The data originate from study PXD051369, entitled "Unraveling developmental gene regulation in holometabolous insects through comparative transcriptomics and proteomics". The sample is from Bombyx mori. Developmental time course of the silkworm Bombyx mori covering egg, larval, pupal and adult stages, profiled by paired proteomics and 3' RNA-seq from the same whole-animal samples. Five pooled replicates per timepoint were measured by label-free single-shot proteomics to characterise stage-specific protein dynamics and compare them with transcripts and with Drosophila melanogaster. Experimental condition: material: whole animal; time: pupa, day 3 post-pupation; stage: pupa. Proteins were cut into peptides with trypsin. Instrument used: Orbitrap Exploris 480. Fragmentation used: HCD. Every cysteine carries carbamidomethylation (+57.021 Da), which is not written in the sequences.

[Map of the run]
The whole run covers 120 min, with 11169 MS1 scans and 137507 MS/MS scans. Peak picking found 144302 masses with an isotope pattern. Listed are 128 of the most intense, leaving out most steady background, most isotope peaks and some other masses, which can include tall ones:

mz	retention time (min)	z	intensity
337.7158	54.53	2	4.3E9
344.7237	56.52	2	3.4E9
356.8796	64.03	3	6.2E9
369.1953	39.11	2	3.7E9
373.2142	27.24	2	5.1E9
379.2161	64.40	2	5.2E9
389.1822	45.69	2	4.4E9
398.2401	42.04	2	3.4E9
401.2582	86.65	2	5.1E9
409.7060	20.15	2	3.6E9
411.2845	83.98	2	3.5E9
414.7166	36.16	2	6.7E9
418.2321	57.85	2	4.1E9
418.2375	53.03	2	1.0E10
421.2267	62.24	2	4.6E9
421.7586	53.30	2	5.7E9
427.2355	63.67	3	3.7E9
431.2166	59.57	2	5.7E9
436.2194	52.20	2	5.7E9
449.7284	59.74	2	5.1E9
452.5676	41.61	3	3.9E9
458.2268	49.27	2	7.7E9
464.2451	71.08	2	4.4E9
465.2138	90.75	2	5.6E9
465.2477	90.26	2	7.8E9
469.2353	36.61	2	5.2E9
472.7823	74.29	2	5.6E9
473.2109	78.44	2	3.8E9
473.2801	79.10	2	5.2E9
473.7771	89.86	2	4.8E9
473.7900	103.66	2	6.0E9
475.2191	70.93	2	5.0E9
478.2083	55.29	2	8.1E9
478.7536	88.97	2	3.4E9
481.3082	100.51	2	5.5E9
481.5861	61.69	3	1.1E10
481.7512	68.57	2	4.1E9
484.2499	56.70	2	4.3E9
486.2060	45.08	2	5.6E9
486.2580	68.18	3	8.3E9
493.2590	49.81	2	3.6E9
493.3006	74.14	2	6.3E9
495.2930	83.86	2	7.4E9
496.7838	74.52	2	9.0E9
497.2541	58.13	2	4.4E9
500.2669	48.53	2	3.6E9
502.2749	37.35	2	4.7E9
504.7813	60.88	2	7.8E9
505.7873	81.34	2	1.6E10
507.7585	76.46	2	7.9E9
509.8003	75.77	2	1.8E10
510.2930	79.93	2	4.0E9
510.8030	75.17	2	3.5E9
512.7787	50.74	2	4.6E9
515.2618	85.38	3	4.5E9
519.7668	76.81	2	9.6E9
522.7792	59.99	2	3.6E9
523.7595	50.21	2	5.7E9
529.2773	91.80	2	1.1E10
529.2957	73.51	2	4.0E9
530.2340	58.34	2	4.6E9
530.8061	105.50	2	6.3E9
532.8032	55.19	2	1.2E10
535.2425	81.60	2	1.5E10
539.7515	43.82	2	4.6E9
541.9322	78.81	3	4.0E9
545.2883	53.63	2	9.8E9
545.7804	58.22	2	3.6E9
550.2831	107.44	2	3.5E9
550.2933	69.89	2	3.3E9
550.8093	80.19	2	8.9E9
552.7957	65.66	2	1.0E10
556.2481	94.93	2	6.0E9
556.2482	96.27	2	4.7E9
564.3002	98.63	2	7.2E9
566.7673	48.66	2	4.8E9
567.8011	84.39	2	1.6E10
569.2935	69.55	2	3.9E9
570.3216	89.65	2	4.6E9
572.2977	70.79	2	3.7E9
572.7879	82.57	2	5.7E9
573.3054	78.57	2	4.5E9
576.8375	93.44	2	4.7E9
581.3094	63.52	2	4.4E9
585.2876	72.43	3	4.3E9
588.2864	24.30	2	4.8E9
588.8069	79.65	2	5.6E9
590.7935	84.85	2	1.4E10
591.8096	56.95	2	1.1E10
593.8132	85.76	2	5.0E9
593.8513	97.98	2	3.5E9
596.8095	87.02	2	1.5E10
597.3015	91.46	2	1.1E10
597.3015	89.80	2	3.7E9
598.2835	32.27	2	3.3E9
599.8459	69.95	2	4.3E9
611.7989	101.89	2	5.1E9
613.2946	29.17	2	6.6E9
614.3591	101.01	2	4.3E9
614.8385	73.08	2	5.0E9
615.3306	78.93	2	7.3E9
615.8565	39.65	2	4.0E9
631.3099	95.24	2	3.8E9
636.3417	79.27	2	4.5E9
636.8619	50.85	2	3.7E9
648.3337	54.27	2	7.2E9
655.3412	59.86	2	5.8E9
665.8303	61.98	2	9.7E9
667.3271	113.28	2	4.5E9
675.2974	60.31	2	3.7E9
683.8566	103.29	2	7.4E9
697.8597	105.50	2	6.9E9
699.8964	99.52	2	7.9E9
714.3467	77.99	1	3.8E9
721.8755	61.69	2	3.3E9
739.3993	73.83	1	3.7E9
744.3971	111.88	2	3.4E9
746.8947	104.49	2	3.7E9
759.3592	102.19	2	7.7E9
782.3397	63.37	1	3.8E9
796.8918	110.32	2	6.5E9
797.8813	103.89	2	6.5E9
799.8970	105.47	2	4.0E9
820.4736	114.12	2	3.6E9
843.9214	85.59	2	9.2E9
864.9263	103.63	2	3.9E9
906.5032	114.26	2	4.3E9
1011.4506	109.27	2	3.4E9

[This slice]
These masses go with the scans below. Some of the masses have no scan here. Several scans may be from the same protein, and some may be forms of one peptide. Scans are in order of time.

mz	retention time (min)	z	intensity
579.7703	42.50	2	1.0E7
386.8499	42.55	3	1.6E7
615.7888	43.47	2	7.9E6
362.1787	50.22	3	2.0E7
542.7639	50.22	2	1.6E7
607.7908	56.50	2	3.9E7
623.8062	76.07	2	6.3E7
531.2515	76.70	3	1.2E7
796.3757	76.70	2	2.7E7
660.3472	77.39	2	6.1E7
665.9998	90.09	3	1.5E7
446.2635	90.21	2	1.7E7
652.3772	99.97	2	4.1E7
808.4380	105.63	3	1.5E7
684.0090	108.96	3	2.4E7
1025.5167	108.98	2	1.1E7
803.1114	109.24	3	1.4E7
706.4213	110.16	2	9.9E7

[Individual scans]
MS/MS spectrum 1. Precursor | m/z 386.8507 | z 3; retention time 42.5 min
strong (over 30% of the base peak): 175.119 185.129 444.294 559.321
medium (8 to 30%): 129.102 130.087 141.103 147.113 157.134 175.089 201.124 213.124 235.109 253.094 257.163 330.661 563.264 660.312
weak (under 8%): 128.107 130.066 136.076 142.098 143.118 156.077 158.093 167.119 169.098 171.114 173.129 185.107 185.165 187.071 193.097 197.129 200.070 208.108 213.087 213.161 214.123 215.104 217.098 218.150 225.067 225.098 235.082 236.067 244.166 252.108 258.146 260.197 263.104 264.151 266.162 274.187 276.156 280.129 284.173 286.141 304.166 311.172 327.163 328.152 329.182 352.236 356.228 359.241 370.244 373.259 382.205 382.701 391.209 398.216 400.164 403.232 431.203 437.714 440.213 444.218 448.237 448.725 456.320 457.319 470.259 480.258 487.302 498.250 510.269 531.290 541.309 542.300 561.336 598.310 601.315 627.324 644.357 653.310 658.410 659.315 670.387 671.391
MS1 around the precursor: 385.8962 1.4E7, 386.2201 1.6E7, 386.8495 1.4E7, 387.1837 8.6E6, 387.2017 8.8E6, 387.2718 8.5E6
Fragment annotation: [(147.113, "y1"), (284.173, "y2"), (398.216, "y3"), (644.357, "y5"), (391.209, "y6^2"), (448.725, "y7^2"), (263.104, "b2"), (129.102, "y1-H2O"), (130.087, "y1-NH3"), (266.162, "y2-H2O"), (480.258, "y4-NH3"), (627.324, "y5-NH3"), (382.701, "y6-NH3^2"), (440.213, "y7-NH3^2"), (235.109, "a2")]
Candidate peptides:
1) DFDHFVNHK (90%)

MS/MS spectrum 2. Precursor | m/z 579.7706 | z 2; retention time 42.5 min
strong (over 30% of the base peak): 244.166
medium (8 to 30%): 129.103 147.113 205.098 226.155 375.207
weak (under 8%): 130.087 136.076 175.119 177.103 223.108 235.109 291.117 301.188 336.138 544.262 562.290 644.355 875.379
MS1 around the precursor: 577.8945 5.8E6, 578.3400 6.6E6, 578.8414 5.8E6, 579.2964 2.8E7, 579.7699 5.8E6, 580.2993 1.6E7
Fragment annotation: [(147.113, "y1"), (644.355, "y5"), (875.379, "b7"), (129.103, "y1-H2O"), (130.087, "y1-NH3"), (235.109, "a2")]
Candidate peptides:
1) DFDHFVNHK (90%)

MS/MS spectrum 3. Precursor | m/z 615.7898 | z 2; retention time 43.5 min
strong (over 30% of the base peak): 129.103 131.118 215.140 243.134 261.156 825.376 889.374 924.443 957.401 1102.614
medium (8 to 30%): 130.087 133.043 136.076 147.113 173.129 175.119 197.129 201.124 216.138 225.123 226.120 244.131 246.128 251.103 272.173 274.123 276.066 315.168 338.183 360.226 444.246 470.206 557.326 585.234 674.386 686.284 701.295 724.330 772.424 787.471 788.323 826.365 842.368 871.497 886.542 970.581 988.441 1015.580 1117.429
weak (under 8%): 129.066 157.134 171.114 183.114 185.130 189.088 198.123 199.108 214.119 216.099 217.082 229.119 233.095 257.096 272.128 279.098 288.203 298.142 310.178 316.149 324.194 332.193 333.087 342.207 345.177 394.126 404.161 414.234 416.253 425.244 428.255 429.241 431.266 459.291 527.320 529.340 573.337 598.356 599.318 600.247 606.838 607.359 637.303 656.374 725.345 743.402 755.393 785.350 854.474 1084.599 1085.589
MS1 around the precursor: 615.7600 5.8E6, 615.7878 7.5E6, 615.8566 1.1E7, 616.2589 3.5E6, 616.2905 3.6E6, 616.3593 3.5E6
Fragment annotation: [(175.119, "y1"), (338.183, "y2"), (600.247, "y4"), (701.295, "y5"), (788.323, "y6"), (889.374, "y7"), (988.441, "y8"), (243.134, "b2"), (342.207, "b3"), (724.330, "y6-CH4SO"), (825.376, "y7-CH4SO"), (924.443, "y8-CH4SO"), (225.123, "b2-H2O"), (324.194, "b3-H2O"), (425.244, "b4-H2O"), (215.140, "a2"), (136.076, "immonium Y")]
Candidate peptides:
1) EIVTSTM(+15.99)DYR (99%)
Likely co-fragmented peptide: KSEVITNVVNK, charge 2, m/z 615.86; its peaks: y1 147.113, y2 261.156, b3 345.177, y3 360.226, b4 444.246, y4 459.291, y5 573.337, y6 674.386, b7 772.424, y7 787.471, y8 886.542, y9 1015.580, b10 1084.599, y10 1102.614

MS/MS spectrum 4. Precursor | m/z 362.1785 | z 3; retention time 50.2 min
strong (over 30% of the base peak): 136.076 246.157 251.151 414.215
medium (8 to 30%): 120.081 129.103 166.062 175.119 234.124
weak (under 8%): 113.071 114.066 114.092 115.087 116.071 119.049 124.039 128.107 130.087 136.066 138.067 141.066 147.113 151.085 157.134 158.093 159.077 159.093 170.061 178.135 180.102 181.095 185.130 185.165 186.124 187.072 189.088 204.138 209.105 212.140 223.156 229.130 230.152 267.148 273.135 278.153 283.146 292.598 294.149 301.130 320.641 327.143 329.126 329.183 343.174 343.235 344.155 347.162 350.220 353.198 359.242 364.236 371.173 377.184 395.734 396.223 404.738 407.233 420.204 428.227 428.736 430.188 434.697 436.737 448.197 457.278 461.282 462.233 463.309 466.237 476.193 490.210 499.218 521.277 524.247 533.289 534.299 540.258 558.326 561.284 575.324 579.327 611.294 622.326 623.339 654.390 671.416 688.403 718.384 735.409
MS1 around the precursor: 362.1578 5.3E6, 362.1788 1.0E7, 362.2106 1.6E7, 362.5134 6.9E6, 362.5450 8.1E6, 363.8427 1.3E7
Fragment annotation: [(175.119, "y1"), (246.157, "y2"), (181.095, "y3^2"), (524.247, "y4"), (251.151, "b2"), (414.215, "b3"), (561.284, "b4"), (158.093, "y1-NH3"), (229.130, "y2-NH3"), (343.174, "y3-H2O"), (344.155, "y3-NH3"), (223.156, "a2"), (533.289, "a4"), (159.077, "DA-CO internal"), (187.072, "DA internal"), (273.135, "HY-CO internal"), (301.130, "HY internal"), (448.197, "HYF internal"), (120.081, "immonium F"), (136.076, "immonium Y")]
Candidate peptides:
1) IHYFYDAR (99%)
Likely co-fragmented peptide: VIHLTNLM(+15.99)K, charge 3, m/z 362.21; its peaks: y1 147.113, y2 294.149, b3 350.220, y3 407.233, y4 521.277, y5 622.326, y6 735.409

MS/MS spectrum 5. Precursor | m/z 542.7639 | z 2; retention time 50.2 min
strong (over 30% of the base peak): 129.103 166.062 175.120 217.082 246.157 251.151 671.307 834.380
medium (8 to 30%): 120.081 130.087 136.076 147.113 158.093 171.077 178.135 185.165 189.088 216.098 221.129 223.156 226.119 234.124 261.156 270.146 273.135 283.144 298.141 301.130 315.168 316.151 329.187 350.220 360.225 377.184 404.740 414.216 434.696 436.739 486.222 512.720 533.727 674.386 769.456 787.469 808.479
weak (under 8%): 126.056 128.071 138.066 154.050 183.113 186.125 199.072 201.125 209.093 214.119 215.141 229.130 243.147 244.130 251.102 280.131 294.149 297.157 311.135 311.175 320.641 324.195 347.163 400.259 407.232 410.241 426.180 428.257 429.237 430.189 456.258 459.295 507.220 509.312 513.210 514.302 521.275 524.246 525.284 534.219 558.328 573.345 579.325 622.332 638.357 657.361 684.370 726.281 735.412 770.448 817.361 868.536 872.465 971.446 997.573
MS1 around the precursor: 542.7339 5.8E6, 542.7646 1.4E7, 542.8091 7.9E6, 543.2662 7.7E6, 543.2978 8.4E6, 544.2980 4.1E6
The same neutral mass as scan 4, in a different charge state and at about the same time. The peaks in common include scan 4's b2, b3, y1, y2 and y4.
Fragment annotation: [(175.120, "y1"), (246.157, "y2"), (524.246, "y4"), (671.307, "y5"), (834.380, "y6"), (971.446, "y7"), (486.222, "y7^2"), (251.151, "b2"), (414.216, "b3"), (158.093, "y1-NH3"), (229.130, "y2-NH3"), (507.220, "y4-NH3"), (817.361, "y6-NH3"), (223.156, "a2"), (120.081, "immonium F"), (136.076, "immonium Y")]
Candidate peptides:
1) IHYFYDAR (99%)
Likely co-fragmented peptide: VIHLTNLM(+15.99)K, charge 2, m/z 542.81; its peaks: y1 147.113, y2 294.149, b3 350.220, y3 407.232, y4 521.275, y6 735.412, y7 872.465

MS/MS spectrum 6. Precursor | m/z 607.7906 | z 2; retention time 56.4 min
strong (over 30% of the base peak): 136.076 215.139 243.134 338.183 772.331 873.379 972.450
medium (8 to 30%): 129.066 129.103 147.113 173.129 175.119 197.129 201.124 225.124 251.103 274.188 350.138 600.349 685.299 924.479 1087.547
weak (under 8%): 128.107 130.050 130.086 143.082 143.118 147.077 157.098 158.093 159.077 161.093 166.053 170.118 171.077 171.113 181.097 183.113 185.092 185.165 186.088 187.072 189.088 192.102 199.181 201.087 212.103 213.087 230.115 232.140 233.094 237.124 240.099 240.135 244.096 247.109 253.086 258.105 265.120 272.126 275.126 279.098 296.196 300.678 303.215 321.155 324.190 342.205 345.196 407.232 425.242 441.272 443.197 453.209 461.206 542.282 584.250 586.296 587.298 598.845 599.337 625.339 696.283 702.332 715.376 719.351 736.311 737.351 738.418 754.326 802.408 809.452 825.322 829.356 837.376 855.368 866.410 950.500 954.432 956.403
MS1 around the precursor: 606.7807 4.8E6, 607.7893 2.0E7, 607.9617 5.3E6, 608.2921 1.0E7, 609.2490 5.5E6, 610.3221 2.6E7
Compared with scan 3, the neutral mass is about 16.00 Da lighter. Shared peaks include scan 3's b2, b3, y1 and y2. Shifted by that mass: scan 3's y4 to 584.250, y5 to 685.299, y6 to 772.331, y7 to 873.379, y8 to 972.450.
Fragment annotation: [(175.119, "y1"), (338.183, "y2"), (453.209, "y3"), (584.250, "y4"), (685.299, "y5"), (772.331, "y6"), (873.379, "y7"), (972.450, "y8"), (243.134, "b2"), (342.205, "b3"), (158.093, "y1-NH3"), (321.155, "y2-NH3"), (754.326, "y6-H2O"), (855.368, "y7-H2O"), (954.432, "y8-H2O"), (225.124, "b2-H2O"), (324.190, "b3-H2O"), (425.242, "b4-H2O"), (215.139, "a2"), (161.093, "TS-CO internal"), (171.077, "TS-H2O internal"), (173.129, "VT-CO internal"), (183.113, "VT-H2O internal"), (189.088, "TS internal"), (201.124, "VT internal"), (233.094, "TM internal"), (251.103, "DY-CO internal"), (279.098, "DY internal"), (136.076, "immonium Y")]
Candidate peptides:
1) EIVTSTMDYR (99%)

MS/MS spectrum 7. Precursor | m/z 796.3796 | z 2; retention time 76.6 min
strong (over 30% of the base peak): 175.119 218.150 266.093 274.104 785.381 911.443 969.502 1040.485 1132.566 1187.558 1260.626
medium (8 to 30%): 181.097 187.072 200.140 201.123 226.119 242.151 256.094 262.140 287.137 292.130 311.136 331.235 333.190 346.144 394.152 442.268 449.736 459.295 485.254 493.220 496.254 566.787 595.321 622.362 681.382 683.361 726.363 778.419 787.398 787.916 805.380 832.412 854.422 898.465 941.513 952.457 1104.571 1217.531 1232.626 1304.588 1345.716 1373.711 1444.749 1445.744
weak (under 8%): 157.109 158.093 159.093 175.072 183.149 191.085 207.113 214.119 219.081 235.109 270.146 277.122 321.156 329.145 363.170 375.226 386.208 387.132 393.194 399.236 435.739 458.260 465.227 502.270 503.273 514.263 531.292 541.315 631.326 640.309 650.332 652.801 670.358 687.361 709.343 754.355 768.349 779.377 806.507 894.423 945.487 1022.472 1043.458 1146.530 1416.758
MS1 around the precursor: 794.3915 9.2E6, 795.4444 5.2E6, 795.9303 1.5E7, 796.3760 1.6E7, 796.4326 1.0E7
Fragment annotation: [(262.140, "y2"), (375.226, "y3"), (805.380, "y6"), (952.457, "y7"), (1146.530, "y9"), (1304.588, "y11"), (652.801, "y11^2"), (709.343, "y12^2"), (175.072, "b2"), (640.309, "b7"), (1217.531, "b11"), (270.146, "b3-H2O"), (159.093, "immonium W")]
Candidate peptides:
1) SSLGTGHFWEDIDK (90%)
Likely co-fragmented peptide: RIEAAEDIAYQLAK, charge 2, m/z 795.93; its peaks: y2 218.150, y3 331.235, b3 399.236, y4 459.295, b5 541.315, y5 622.362, b6 670.358, b7 785.381, b8 898.465, b9 969.502, b10 1132.566, b11 1260.626, b12 1373.711, b13 1444.749

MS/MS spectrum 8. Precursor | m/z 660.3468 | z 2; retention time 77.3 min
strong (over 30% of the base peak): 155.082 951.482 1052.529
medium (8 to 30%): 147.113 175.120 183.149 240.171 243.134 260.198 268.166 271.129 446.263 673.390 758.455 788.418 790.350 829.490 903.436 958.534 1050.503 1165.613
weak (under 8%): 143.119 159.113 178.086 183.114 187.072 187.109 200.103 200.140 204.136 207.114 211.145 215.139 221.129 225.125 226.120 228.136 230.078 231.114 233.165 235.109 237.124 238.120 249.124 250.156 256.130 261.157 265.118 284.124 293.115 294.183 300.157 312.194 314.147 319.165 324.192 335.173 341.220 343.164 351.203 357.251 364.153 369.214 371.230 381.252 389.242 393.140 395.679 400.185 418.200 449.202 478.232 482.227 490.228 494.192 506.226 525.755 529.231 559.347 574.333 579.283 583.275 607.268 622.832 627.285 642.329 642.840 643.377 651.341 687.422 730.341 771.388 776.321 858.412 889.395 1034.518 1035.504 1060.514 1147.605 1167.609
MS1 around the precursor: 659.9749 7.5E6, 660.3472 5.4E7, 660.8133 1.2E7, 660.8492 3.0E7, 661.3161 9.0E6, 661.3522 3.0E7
Fragment annotation: [(147.113, "y1"), (260.198, "y2"), (389.242, "y3"), (446.263, "y4"), (559.347, "y5"), (673.390, "y6"), (788.418, "y7"), (951.482, "y8"), (1052.529, "y9"), (1165.613, "y10"), (155.082, "b2"), (268.166, "b3"), (369.214, "b4"), (371.230, "y3-H2O"), (771.388, "y7-NH3"), (1034.518, "y9-H2O"), (1035.504, "y9-NH3"), (1147.605, "y10-H2O"), (622.832, "y11-H2O^2"), (250.156, "b3-H2O"), (351.203, "b4-H2O"), (240.171, "a3"), (341.220, "a4"), (651.341, "p-H2O^2"), (183.149, "PL-CO internal"), (187.072, "GE internal"), (200.140, "NI-CO internal"), (211.145, "PL internal"), (215.139, "LT internal"), (225.125, "EL-H2O internal"), (228.136, "NI internal"), (230.078, "DN internal"), (237.124, "TY-CO internal"), (243.134, "EL internal"), (265.118, "TY internal"), (294.183, "PLT-H2O internal"), (300.157, "IGE internal"), (312.194, "PLT internal"), (343.164, "DNI internal"), (393.140, "YDN internal"), (400.185, "DNIG internal"), (494.192, "TYDN internal"), (506.226, "YDNI internal")]
Candidate peptides:
1) GPLTYDNIGELK (99%)

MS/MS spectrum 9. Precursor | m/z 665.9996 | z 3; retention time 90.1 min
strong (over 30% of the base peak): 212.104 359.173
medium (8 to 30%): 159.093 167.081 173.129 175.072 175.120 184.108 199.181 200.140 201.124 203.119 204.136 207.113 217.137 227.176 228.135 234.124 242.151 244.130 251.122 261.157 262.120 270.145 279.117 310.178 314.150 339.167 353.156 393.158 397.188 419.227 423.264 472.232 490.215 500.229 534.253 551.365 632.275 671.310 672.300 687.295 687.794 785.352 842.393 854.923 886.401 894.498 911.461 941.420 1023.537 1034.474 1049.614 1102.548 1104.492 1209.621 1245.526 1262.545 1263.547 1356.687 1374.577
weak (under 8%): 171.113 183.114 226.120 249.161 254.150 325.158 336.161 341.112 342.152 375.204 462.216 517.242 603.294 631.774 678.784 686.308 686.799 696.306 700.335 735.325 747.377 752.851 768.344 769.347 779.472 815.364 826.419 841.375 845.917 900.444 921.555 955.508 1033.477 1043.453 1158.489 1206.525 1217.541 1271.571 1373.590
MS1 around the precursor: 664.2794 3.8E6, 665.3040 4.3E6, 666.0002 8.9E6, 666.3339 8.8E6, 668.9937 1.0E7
Relative to scan 7, the neutral mass is about 404.23 Da heavier. The peaks in common include scan 7's b2 and b11. Moved by the same mass, divided by the ion's charge: that scan's y3 to 779.472 (y6 here), y6 to 1209.621 (y9 here), y7 to 1356.687 (y10 here), y11^2 to 854.923 (y14^2 here), y12^2 to 911.461 (y15^2 here).
Fragment annotation: [(310.178, "y2"), (423.264, "y3"), (551.365, "y4"), (779.472, "y6"), (894.498, "y7"), (1023.537, "y8"), (1209.621, "y9"), (1356.687, "y10"), (747.377, "y11^2"), (826.419, "y13^2"), (854.923, "y14^2"), (911.461, "y15^2"), (175.072, "b2"), (1217.541, "b11"), (845.917, "y14-H2O^2"), (270.145, "b3-H2O"), (159.093, "immonium W")]
Candidate peptides:
1) SSLGTGHFWEDIDKIYK (99%)

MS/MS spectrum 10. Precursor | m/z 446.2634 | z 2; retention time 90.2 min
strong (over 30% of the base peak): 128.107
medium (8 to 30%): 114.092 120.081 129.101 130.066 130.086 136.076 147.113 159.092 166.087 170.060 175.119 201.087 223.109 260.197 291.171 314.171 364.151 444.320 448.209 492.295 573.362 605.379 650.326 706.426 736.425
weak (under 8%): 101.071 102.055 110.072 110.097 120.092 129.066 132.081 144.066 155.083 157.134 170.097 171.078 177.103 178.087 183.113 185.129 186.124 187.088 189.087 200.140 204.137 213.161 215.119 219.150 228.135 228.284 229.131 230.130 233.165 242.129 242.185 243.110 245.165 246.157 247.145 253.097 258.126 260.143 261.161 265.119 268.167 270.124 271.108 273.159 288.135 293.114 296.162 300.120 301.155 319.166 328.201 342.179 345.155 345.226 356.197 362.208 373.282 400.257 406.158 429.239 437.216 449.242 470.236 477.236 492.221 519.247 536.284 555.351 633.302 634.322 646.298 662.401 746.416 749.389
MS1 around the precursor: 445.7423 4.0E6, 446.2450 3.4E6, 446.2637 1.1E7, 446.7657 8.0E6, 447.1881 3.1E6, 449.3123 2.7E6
Fragment annotation: [(147.113, "y1"), (260.197, "y2"), (373.282, "y3"), (444.320, "y4"), (573.362, "y5"), (736.425, "y6"), (319.166, "b2"), (448.209, "b3"), (519.247, "b4"), (129.101, "y1-H2O"), (130.086, "y1-NH3"), (242.185, "y2-H2O"), (555.351, "y5-H2O"), (301.155, "b2-H2O"), (128.107, "a1"), (291.171, "a2"), (296.162, "EAI-H2O internal"), (314.171, "EAI internal"), (364.151, "YEA internal"), (477.236, "YEAI internal"), (102.055, "immonium E"), (136.076, "immonium Y")]
Candidate peptides:
1) (+42.01)-LYEAIIK (85%)

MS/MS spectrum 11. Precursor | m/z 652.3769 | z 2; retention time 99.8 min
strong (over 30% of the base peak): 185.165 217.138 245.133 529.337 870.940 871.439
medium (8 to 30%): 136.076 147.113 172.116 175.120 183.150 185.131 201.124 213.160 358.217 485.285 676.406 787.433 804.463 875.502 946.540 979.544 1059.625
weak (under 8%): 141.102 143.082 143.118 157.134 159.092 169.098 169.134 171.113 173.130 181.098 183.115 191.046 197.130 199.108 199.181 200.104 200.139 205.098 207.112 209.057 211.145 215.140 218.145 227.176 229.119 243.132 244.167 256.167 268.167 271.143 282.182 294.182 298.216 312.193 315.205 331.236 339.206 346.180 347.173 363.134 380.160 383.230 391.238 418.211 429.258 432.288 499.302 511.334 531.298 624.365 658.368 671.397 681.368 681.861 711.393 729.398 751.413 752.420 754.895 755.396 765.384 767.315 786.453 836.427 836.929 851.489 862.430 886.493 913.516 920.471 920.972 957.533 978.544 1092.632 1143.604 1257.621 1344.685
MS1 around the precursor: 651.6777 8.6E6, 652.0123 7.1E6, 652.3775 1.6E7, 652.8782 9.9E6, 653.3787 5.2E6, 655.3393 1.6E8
Fragment annotation: [(147.113, "y1"), (331.236, "y3"), (432.288, "y4"), (529.337, "y5"), (676.406, "y6"), (804.463, "y7"), (875.502, "y8"), (946.540, "y9"), (1059.625, "y10"), (245.133, "b2"), (358.217, "b3"), (429.258, "b4"), (200.139, "y2-H2O"), (201.124, "y2-NH3"), (786.453, "y7-H2O"), (787.433, "y7-NH3"), (217.138, "a2"), (143.082, "AA internal"), (157.134, "LA-CO internal"), (171.113, "PT-CO internal"), (181.098, "PT-H2O internal"), (185.131, "LA internal"), (197.130, "TL-H2O internal"), (199.108, "PT internal"), (199.181, "IL-CO internal"), (200.104, "AQ internal"), (215.140, "TL internal"), (227.176, "IL internal"), (256.167, "LAA internal"), (271.143, "AAQ internal"), (294.182, "PTL-H2O internal"), (298.216, "ILA internal"), (312.193, "PTL internal"), (346.180, "FPT internal"), (347.173, "AQF internal"), (383.230, "PTLA internal"), (418.211, "AAQF internal")]
Candidate peptides:
1) MILAAQFPTLAK (99%)

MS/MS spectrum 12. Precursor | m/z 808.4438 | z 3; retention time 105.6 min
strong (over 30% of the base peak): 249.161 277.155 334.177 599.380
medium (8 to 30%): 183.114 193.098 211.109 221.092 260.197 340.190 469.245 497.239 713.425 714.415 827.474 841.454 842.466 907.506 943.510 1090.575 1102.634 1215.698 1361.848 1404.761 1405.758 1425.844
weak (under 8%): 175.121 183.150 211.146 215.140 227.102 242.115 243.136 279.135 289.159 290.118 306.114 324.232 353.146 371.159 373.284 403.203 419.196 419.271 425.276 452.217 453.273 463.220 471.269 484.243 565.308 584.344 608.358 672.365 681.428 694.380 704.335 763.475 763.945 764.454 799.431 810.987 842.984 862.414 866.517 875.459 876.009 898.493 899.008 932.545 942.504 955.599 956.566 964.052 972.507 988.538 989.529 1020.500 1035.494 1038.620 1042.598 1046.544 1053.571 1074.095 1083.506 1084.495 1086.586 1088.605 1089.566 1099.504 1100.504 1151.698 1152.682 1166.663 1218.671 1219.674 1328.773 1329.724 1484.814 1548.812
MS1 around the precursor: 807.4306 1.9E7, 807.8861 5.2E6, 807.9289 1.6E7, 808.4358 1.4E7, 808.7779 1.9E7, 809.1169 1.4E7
Fragment annotation: [(260.197, "y2"), (373.284, "y3"), (599.380, "y5"), (714.415, "y6"), (955.599, "y8"), (1102.634, "y9"), (1215.698, "y10"), (608.358, "y10^2"), (1328.773, "y11"), (1425.844, "y12"), (713.425, "y12^2"), (763.945, "y13^2"), (842.984, "y15^2"), (907.506, "y16^2"), (964.052, "y17^2"), (1074.095, "y19^2"), (277.155, "b2"), (334.177, "b3"), (497.239, "b4"), (1038.620, "y9-CH4SO"), (1361.848, "y12-CH4SO"), (681.428, "y12-CH4SO^2"), (810.987, "y15-CH4SO^2"), (898.493, "y16-H2O^2"), (249.161, "a2"), (469.245, "a4"), (183.150, "PI-CO internal"), (193.098, "GY-CO internal"), (211.146, "PI internal"), (215.140, "IE-CO internal"), (221.092, "GY internal"), (227.102, "PE internal"), (243.136, "IE internal"), (324.232, "PIL internal"), (340.190, "PEI internal"), (425.276, "TPIL internal"), (453.273, "PEII internal"), (463.220, "GYIE internal")]
Candidate peptides:
1) YIGYIEGTTPILM(+15.99)IKDPEIIK (99%)

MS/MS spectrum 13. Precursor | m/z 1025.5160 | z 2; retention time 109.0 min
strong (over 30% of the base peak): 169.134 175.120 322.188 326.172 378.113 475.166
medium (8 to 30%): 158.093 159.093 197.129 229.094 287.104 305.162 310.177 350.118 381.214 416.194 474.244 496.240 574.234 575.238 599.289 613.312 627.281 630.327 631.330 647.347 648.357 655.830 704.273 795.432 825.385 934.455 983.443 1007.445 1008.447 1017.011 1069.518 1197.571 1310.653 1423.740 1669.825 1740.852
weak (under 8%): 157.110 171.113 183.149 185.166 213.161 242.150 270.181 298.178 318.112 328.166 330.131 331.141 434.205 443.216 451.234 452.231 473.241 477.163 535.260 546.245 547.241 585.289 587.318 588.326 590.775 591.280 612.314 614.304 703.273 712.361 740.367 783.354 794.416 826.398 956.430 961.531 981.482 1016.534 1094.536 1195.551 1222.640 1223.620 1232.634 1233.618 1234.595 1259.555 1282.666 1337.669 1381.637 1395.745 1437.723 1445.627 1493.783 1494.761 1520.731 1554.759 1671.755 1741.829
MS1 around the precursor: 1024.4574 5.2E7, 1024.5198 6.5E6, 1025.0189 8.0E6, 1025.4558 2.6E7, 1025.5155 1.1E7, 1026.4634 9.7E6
Fragment annotation: [(310.177, "y2"), (381.214, "y3"), (496.240, "y4"), (627.281, "y5"), (740.367, "y6"), (1437.723, "y12"), (229.094, "b2"), (328.166, "b3"), (613.312, "b5"), (825.385, "b7"), (956.430, "b8"), (1069.518, "b9"), (535.260, "b9^2"), (1197.571, "b10"), (599.289, "b10^2"), (1310.653, "b11"), (655.830, "b11^2"), (1423.740, "b12"), (1669.825, "b14"), (1740.852, "b15"), (590.775, "b10-NH3^2"), (826.398, "b14-H2O^2"), (1282.666, "a11"), (1395.745, "a12"), (1017.011, "p-NH3^2"), (318.112, "MDA internal"), (473.241, "LLMD internal"), (591.280, "b10-NH3^2 M+1")]
Candidate peptides:
1) NNVERPDMIQLLMDAYK (90%)

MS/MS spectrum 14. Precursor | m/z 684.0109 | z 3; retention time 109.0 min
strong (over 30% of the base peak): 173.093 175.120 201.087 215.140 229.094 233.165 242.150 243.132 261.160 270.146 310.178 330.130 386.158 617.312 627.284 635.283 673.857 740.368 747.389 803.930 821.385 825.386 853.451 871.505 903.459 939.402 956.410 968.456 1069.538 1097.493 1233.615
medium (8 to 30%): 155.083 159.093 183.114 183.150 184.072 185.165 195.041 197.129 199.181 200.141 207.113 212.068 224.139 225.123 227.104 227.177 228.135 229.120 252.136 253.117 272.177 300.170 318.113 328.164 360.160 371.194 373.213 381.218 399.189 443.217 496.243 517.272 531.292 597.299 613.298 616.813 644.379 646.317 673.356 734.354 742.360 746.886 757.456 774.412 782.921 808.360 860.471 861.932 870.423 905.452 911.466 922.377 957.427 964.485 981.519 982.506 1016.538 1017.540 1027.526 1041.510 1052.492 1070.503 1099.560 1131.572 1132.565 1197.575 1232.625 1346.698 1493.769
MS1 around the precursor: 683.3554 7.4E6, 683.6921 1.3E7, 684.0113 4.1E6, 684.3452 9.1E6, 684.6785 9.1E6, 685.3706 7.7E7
Same neutral mass as scan 13, at another charge and at about the same time. The peaks in common include that scan's b5, b7, b10, y2, y3, y4, y5 and y6.
Fragment annotation: [(310.178, "y2"), (381.218, "y3"), (496.243, "y4"), (627.284, "y5"), (740.368, "y6"), (853.451, "y7"), (981.519, "y8"), (861.932, "y14^2"), (911.466, "y15^2"), (229.094, "b2"), (328.164, "b3"), (613.298, "b5"), (825.386, "b7"), (1197.575, "b10"), (964.485, "y8-NH3"), (212.068, "b2-NH3"), (808.360, "b7-NH3"), (939.402, "b8-NH3"), (1052.492, "b9-NH3"), (300.170, "a3"), (318.113, "MDA internal"), (360.160, "DMI internal")]
Candidate peptides:
1) NNVERPDMIQLLMDAYK (99%)

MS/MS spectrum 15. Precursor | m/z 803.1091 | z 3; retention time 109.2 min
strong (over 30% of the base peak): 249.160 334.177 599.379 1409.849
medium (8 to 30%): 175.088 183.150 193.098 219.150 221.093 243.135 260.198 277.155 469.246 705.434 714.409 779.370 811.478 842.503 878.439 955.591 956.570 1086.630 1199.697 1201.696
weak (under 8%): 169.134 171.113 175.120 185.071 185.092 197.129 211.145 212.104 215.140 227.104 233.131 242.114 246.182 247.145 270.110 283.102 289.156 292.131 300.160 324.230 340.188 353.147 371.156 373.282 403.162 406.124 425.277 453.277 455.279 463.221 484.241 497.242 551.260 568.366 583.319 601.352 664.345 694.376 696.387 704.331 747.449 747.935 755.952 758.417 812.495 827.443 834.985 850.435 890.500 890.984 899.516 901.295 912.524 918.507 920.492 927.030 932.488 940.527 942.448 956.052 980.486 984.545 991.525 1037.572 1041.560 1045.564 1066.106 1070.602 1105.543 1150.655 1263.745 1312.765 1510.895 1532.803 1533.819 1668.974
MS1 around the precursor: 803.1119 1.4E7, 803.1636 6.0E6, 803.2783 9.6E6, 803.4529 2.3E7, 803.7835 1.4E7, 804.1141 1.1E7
Against scan 12, this peptide measures about 16.00 Da lighter. Recurring here: that scan's b2, b3, b4, y2, y3, y5, y6 and y8. Moved by the same mass, divided by the ion's charge: scan 12's y9 to 1086.630, y10 to 1199.697, y12 to 1409.849, y12^2 to 705.434, y13^2 to 755.952.
Fragment annotation: [(260.198, "y2"), (373.282, "y3"), (599.379, "y5"), (714.409, "y6"), (842.503, "y7"), (955.591, "y8"), (1086.630, "y9"), (1199.697, "y10"), (1409.849, "y12"), (705.434, "y12^2"), (1510.895, "y13"), (755.952, "y13^2"), (1668.974, "y15"), (834.985, "y15^2"), (899.516, "y16^2"), (956.052, "y17^2"), (1037.572, "y18^2"), (1066.106, "y19^2"), (277.155, "b2"), (334.177, "b3"), (497.242, "b4"), (696.387, "y6-H2O"), (747.449, "y13-NH3^2"), (890.500, "y16-H2O^2"), (890.984, "y16-NH3^2"), (980.486, "b9-H2O"), (249.160, "a2"), (469.246, "a4"), (171.113, "IG internal"), (183.150, "PI-CO internal"), (193.098, "GY-CO internal"), (211.145, "PI internal"), (215.140, "IE-CO internal"), (221.093, "GY internal"), (227.104, "PE internal"), (243.135, "IE internal"), (324.230, "PIL internal"), (340.188, "PEI internal"), (425.277, "TPIL internal"), (463.221, "GYIE internal")]
Candidate peptides:
1) YIGYIEGTTPILMIKDPEIIK (99%)

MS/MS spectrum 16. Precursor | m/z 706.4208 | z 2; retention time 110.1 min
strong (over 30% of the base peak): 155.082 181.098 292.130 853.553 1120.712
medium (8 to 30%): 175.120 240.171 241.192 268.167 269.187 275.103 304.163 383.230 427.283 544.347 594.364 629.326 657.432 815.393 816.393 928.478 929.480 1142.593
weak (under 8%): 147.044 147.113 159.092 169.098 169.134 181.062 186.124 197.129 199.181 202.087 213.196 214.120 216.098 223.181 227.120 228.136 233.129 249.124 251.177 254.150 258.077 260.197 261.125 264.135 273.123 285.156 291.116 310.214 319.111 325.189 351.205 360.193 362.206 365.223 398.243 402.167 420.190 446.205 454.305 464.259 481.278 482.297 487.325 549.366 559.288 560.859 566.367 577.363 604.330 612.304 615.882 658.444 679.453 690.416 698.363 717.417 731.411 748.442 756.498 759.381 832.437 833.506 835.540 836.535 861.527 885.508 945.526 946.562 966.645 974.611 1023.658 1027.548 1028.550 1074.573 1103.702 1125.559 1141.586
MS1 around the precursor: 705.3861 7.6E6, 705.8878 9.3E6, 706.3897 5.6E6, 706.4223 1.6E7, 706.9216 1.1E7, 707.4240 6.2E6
Fragment annotation: [(147.113, "y1"), (260.197, "y2"), (487.325, "y4"), (544.347, "y5"), (657.432, "y6"), (756.498, "y7"), (853.553, "y8"), (427.283, "y8^2"), (966.645, "y9"), (1023.658, "y10"), (1120.712, "y11"), (560.859, "y11^2"), (292.130, "b2"), (446.205, "b4"), (559.288, "b5"), (275.103, "b2-NH3"), (264.135, "a2"), (268.167, "PGI internal"), (285.156, "LGN internal"), (310.214, "IPV internal"), (398.243, "LGNI internal"), (481.278, "PVLGN internal"), (594.364, "PVLGNI internal")]
Candidate peptides:
1) YQPGIPVLGNILK (99%)

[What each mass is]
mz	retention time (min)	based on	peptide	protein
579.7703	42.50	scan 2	DFDHFVNHK	CYP9G3
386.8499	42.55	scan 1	DFDHFVNHK	CYP9G3
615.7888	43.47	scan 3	EIVTSTM(+15.99)DYR	CYP9G3
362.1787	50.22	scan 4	IHYFYDAR	CYP9G3
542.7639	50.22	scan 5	IHYFYDAR	CYP9G3
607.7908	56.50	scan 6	EIVTSTMDYR	CYP9G3
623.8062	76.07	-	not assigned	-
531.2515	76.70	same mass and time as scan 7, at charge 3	SSLGTGHFWEDIDK	CYP9G3
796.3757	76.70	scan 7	SSLGTGHFWEDIDK	CYP9G3
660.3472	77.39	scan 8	GPLTYDNIGELK	CYP9G3
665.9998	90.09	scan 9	SSLGTGHFWEDIDKIYK	CYP9G3
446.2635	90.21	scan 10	(+42.01)-LYEAIIK	CYP9G3
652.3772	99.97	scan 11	MILAAQFPTLAK	CYP9G3
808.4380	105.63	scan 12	YIGYIEGTTPILM(+15.99)IKDPEIIK	CYP9G3
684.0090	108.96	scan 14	NNVERPDMIQLLMDAYK	CYP9G3
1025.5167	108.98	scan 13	NNVERPDMIQLLMDAYK	CYP9G3
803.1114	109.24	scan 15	YIGYIEGTTPILMIKDPEIIK	CYP9G3
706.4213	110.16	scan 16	YQPGIPVLGNILK	CYP9G3

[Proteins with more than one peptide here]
- Scans 1, 2, 3, 4, 5, 6, 7, 8, 9, 10, 11, 12, 13, 14, 15 and 16: 11 peptides of unspecific monooxygenase (CYP9G3, B1AAB3). These scans cover residues 24-31, 35-64, 71-91, 97-105, 221-232, 249-258, 261-277, 351-357 and 363-374 of its 525 residues.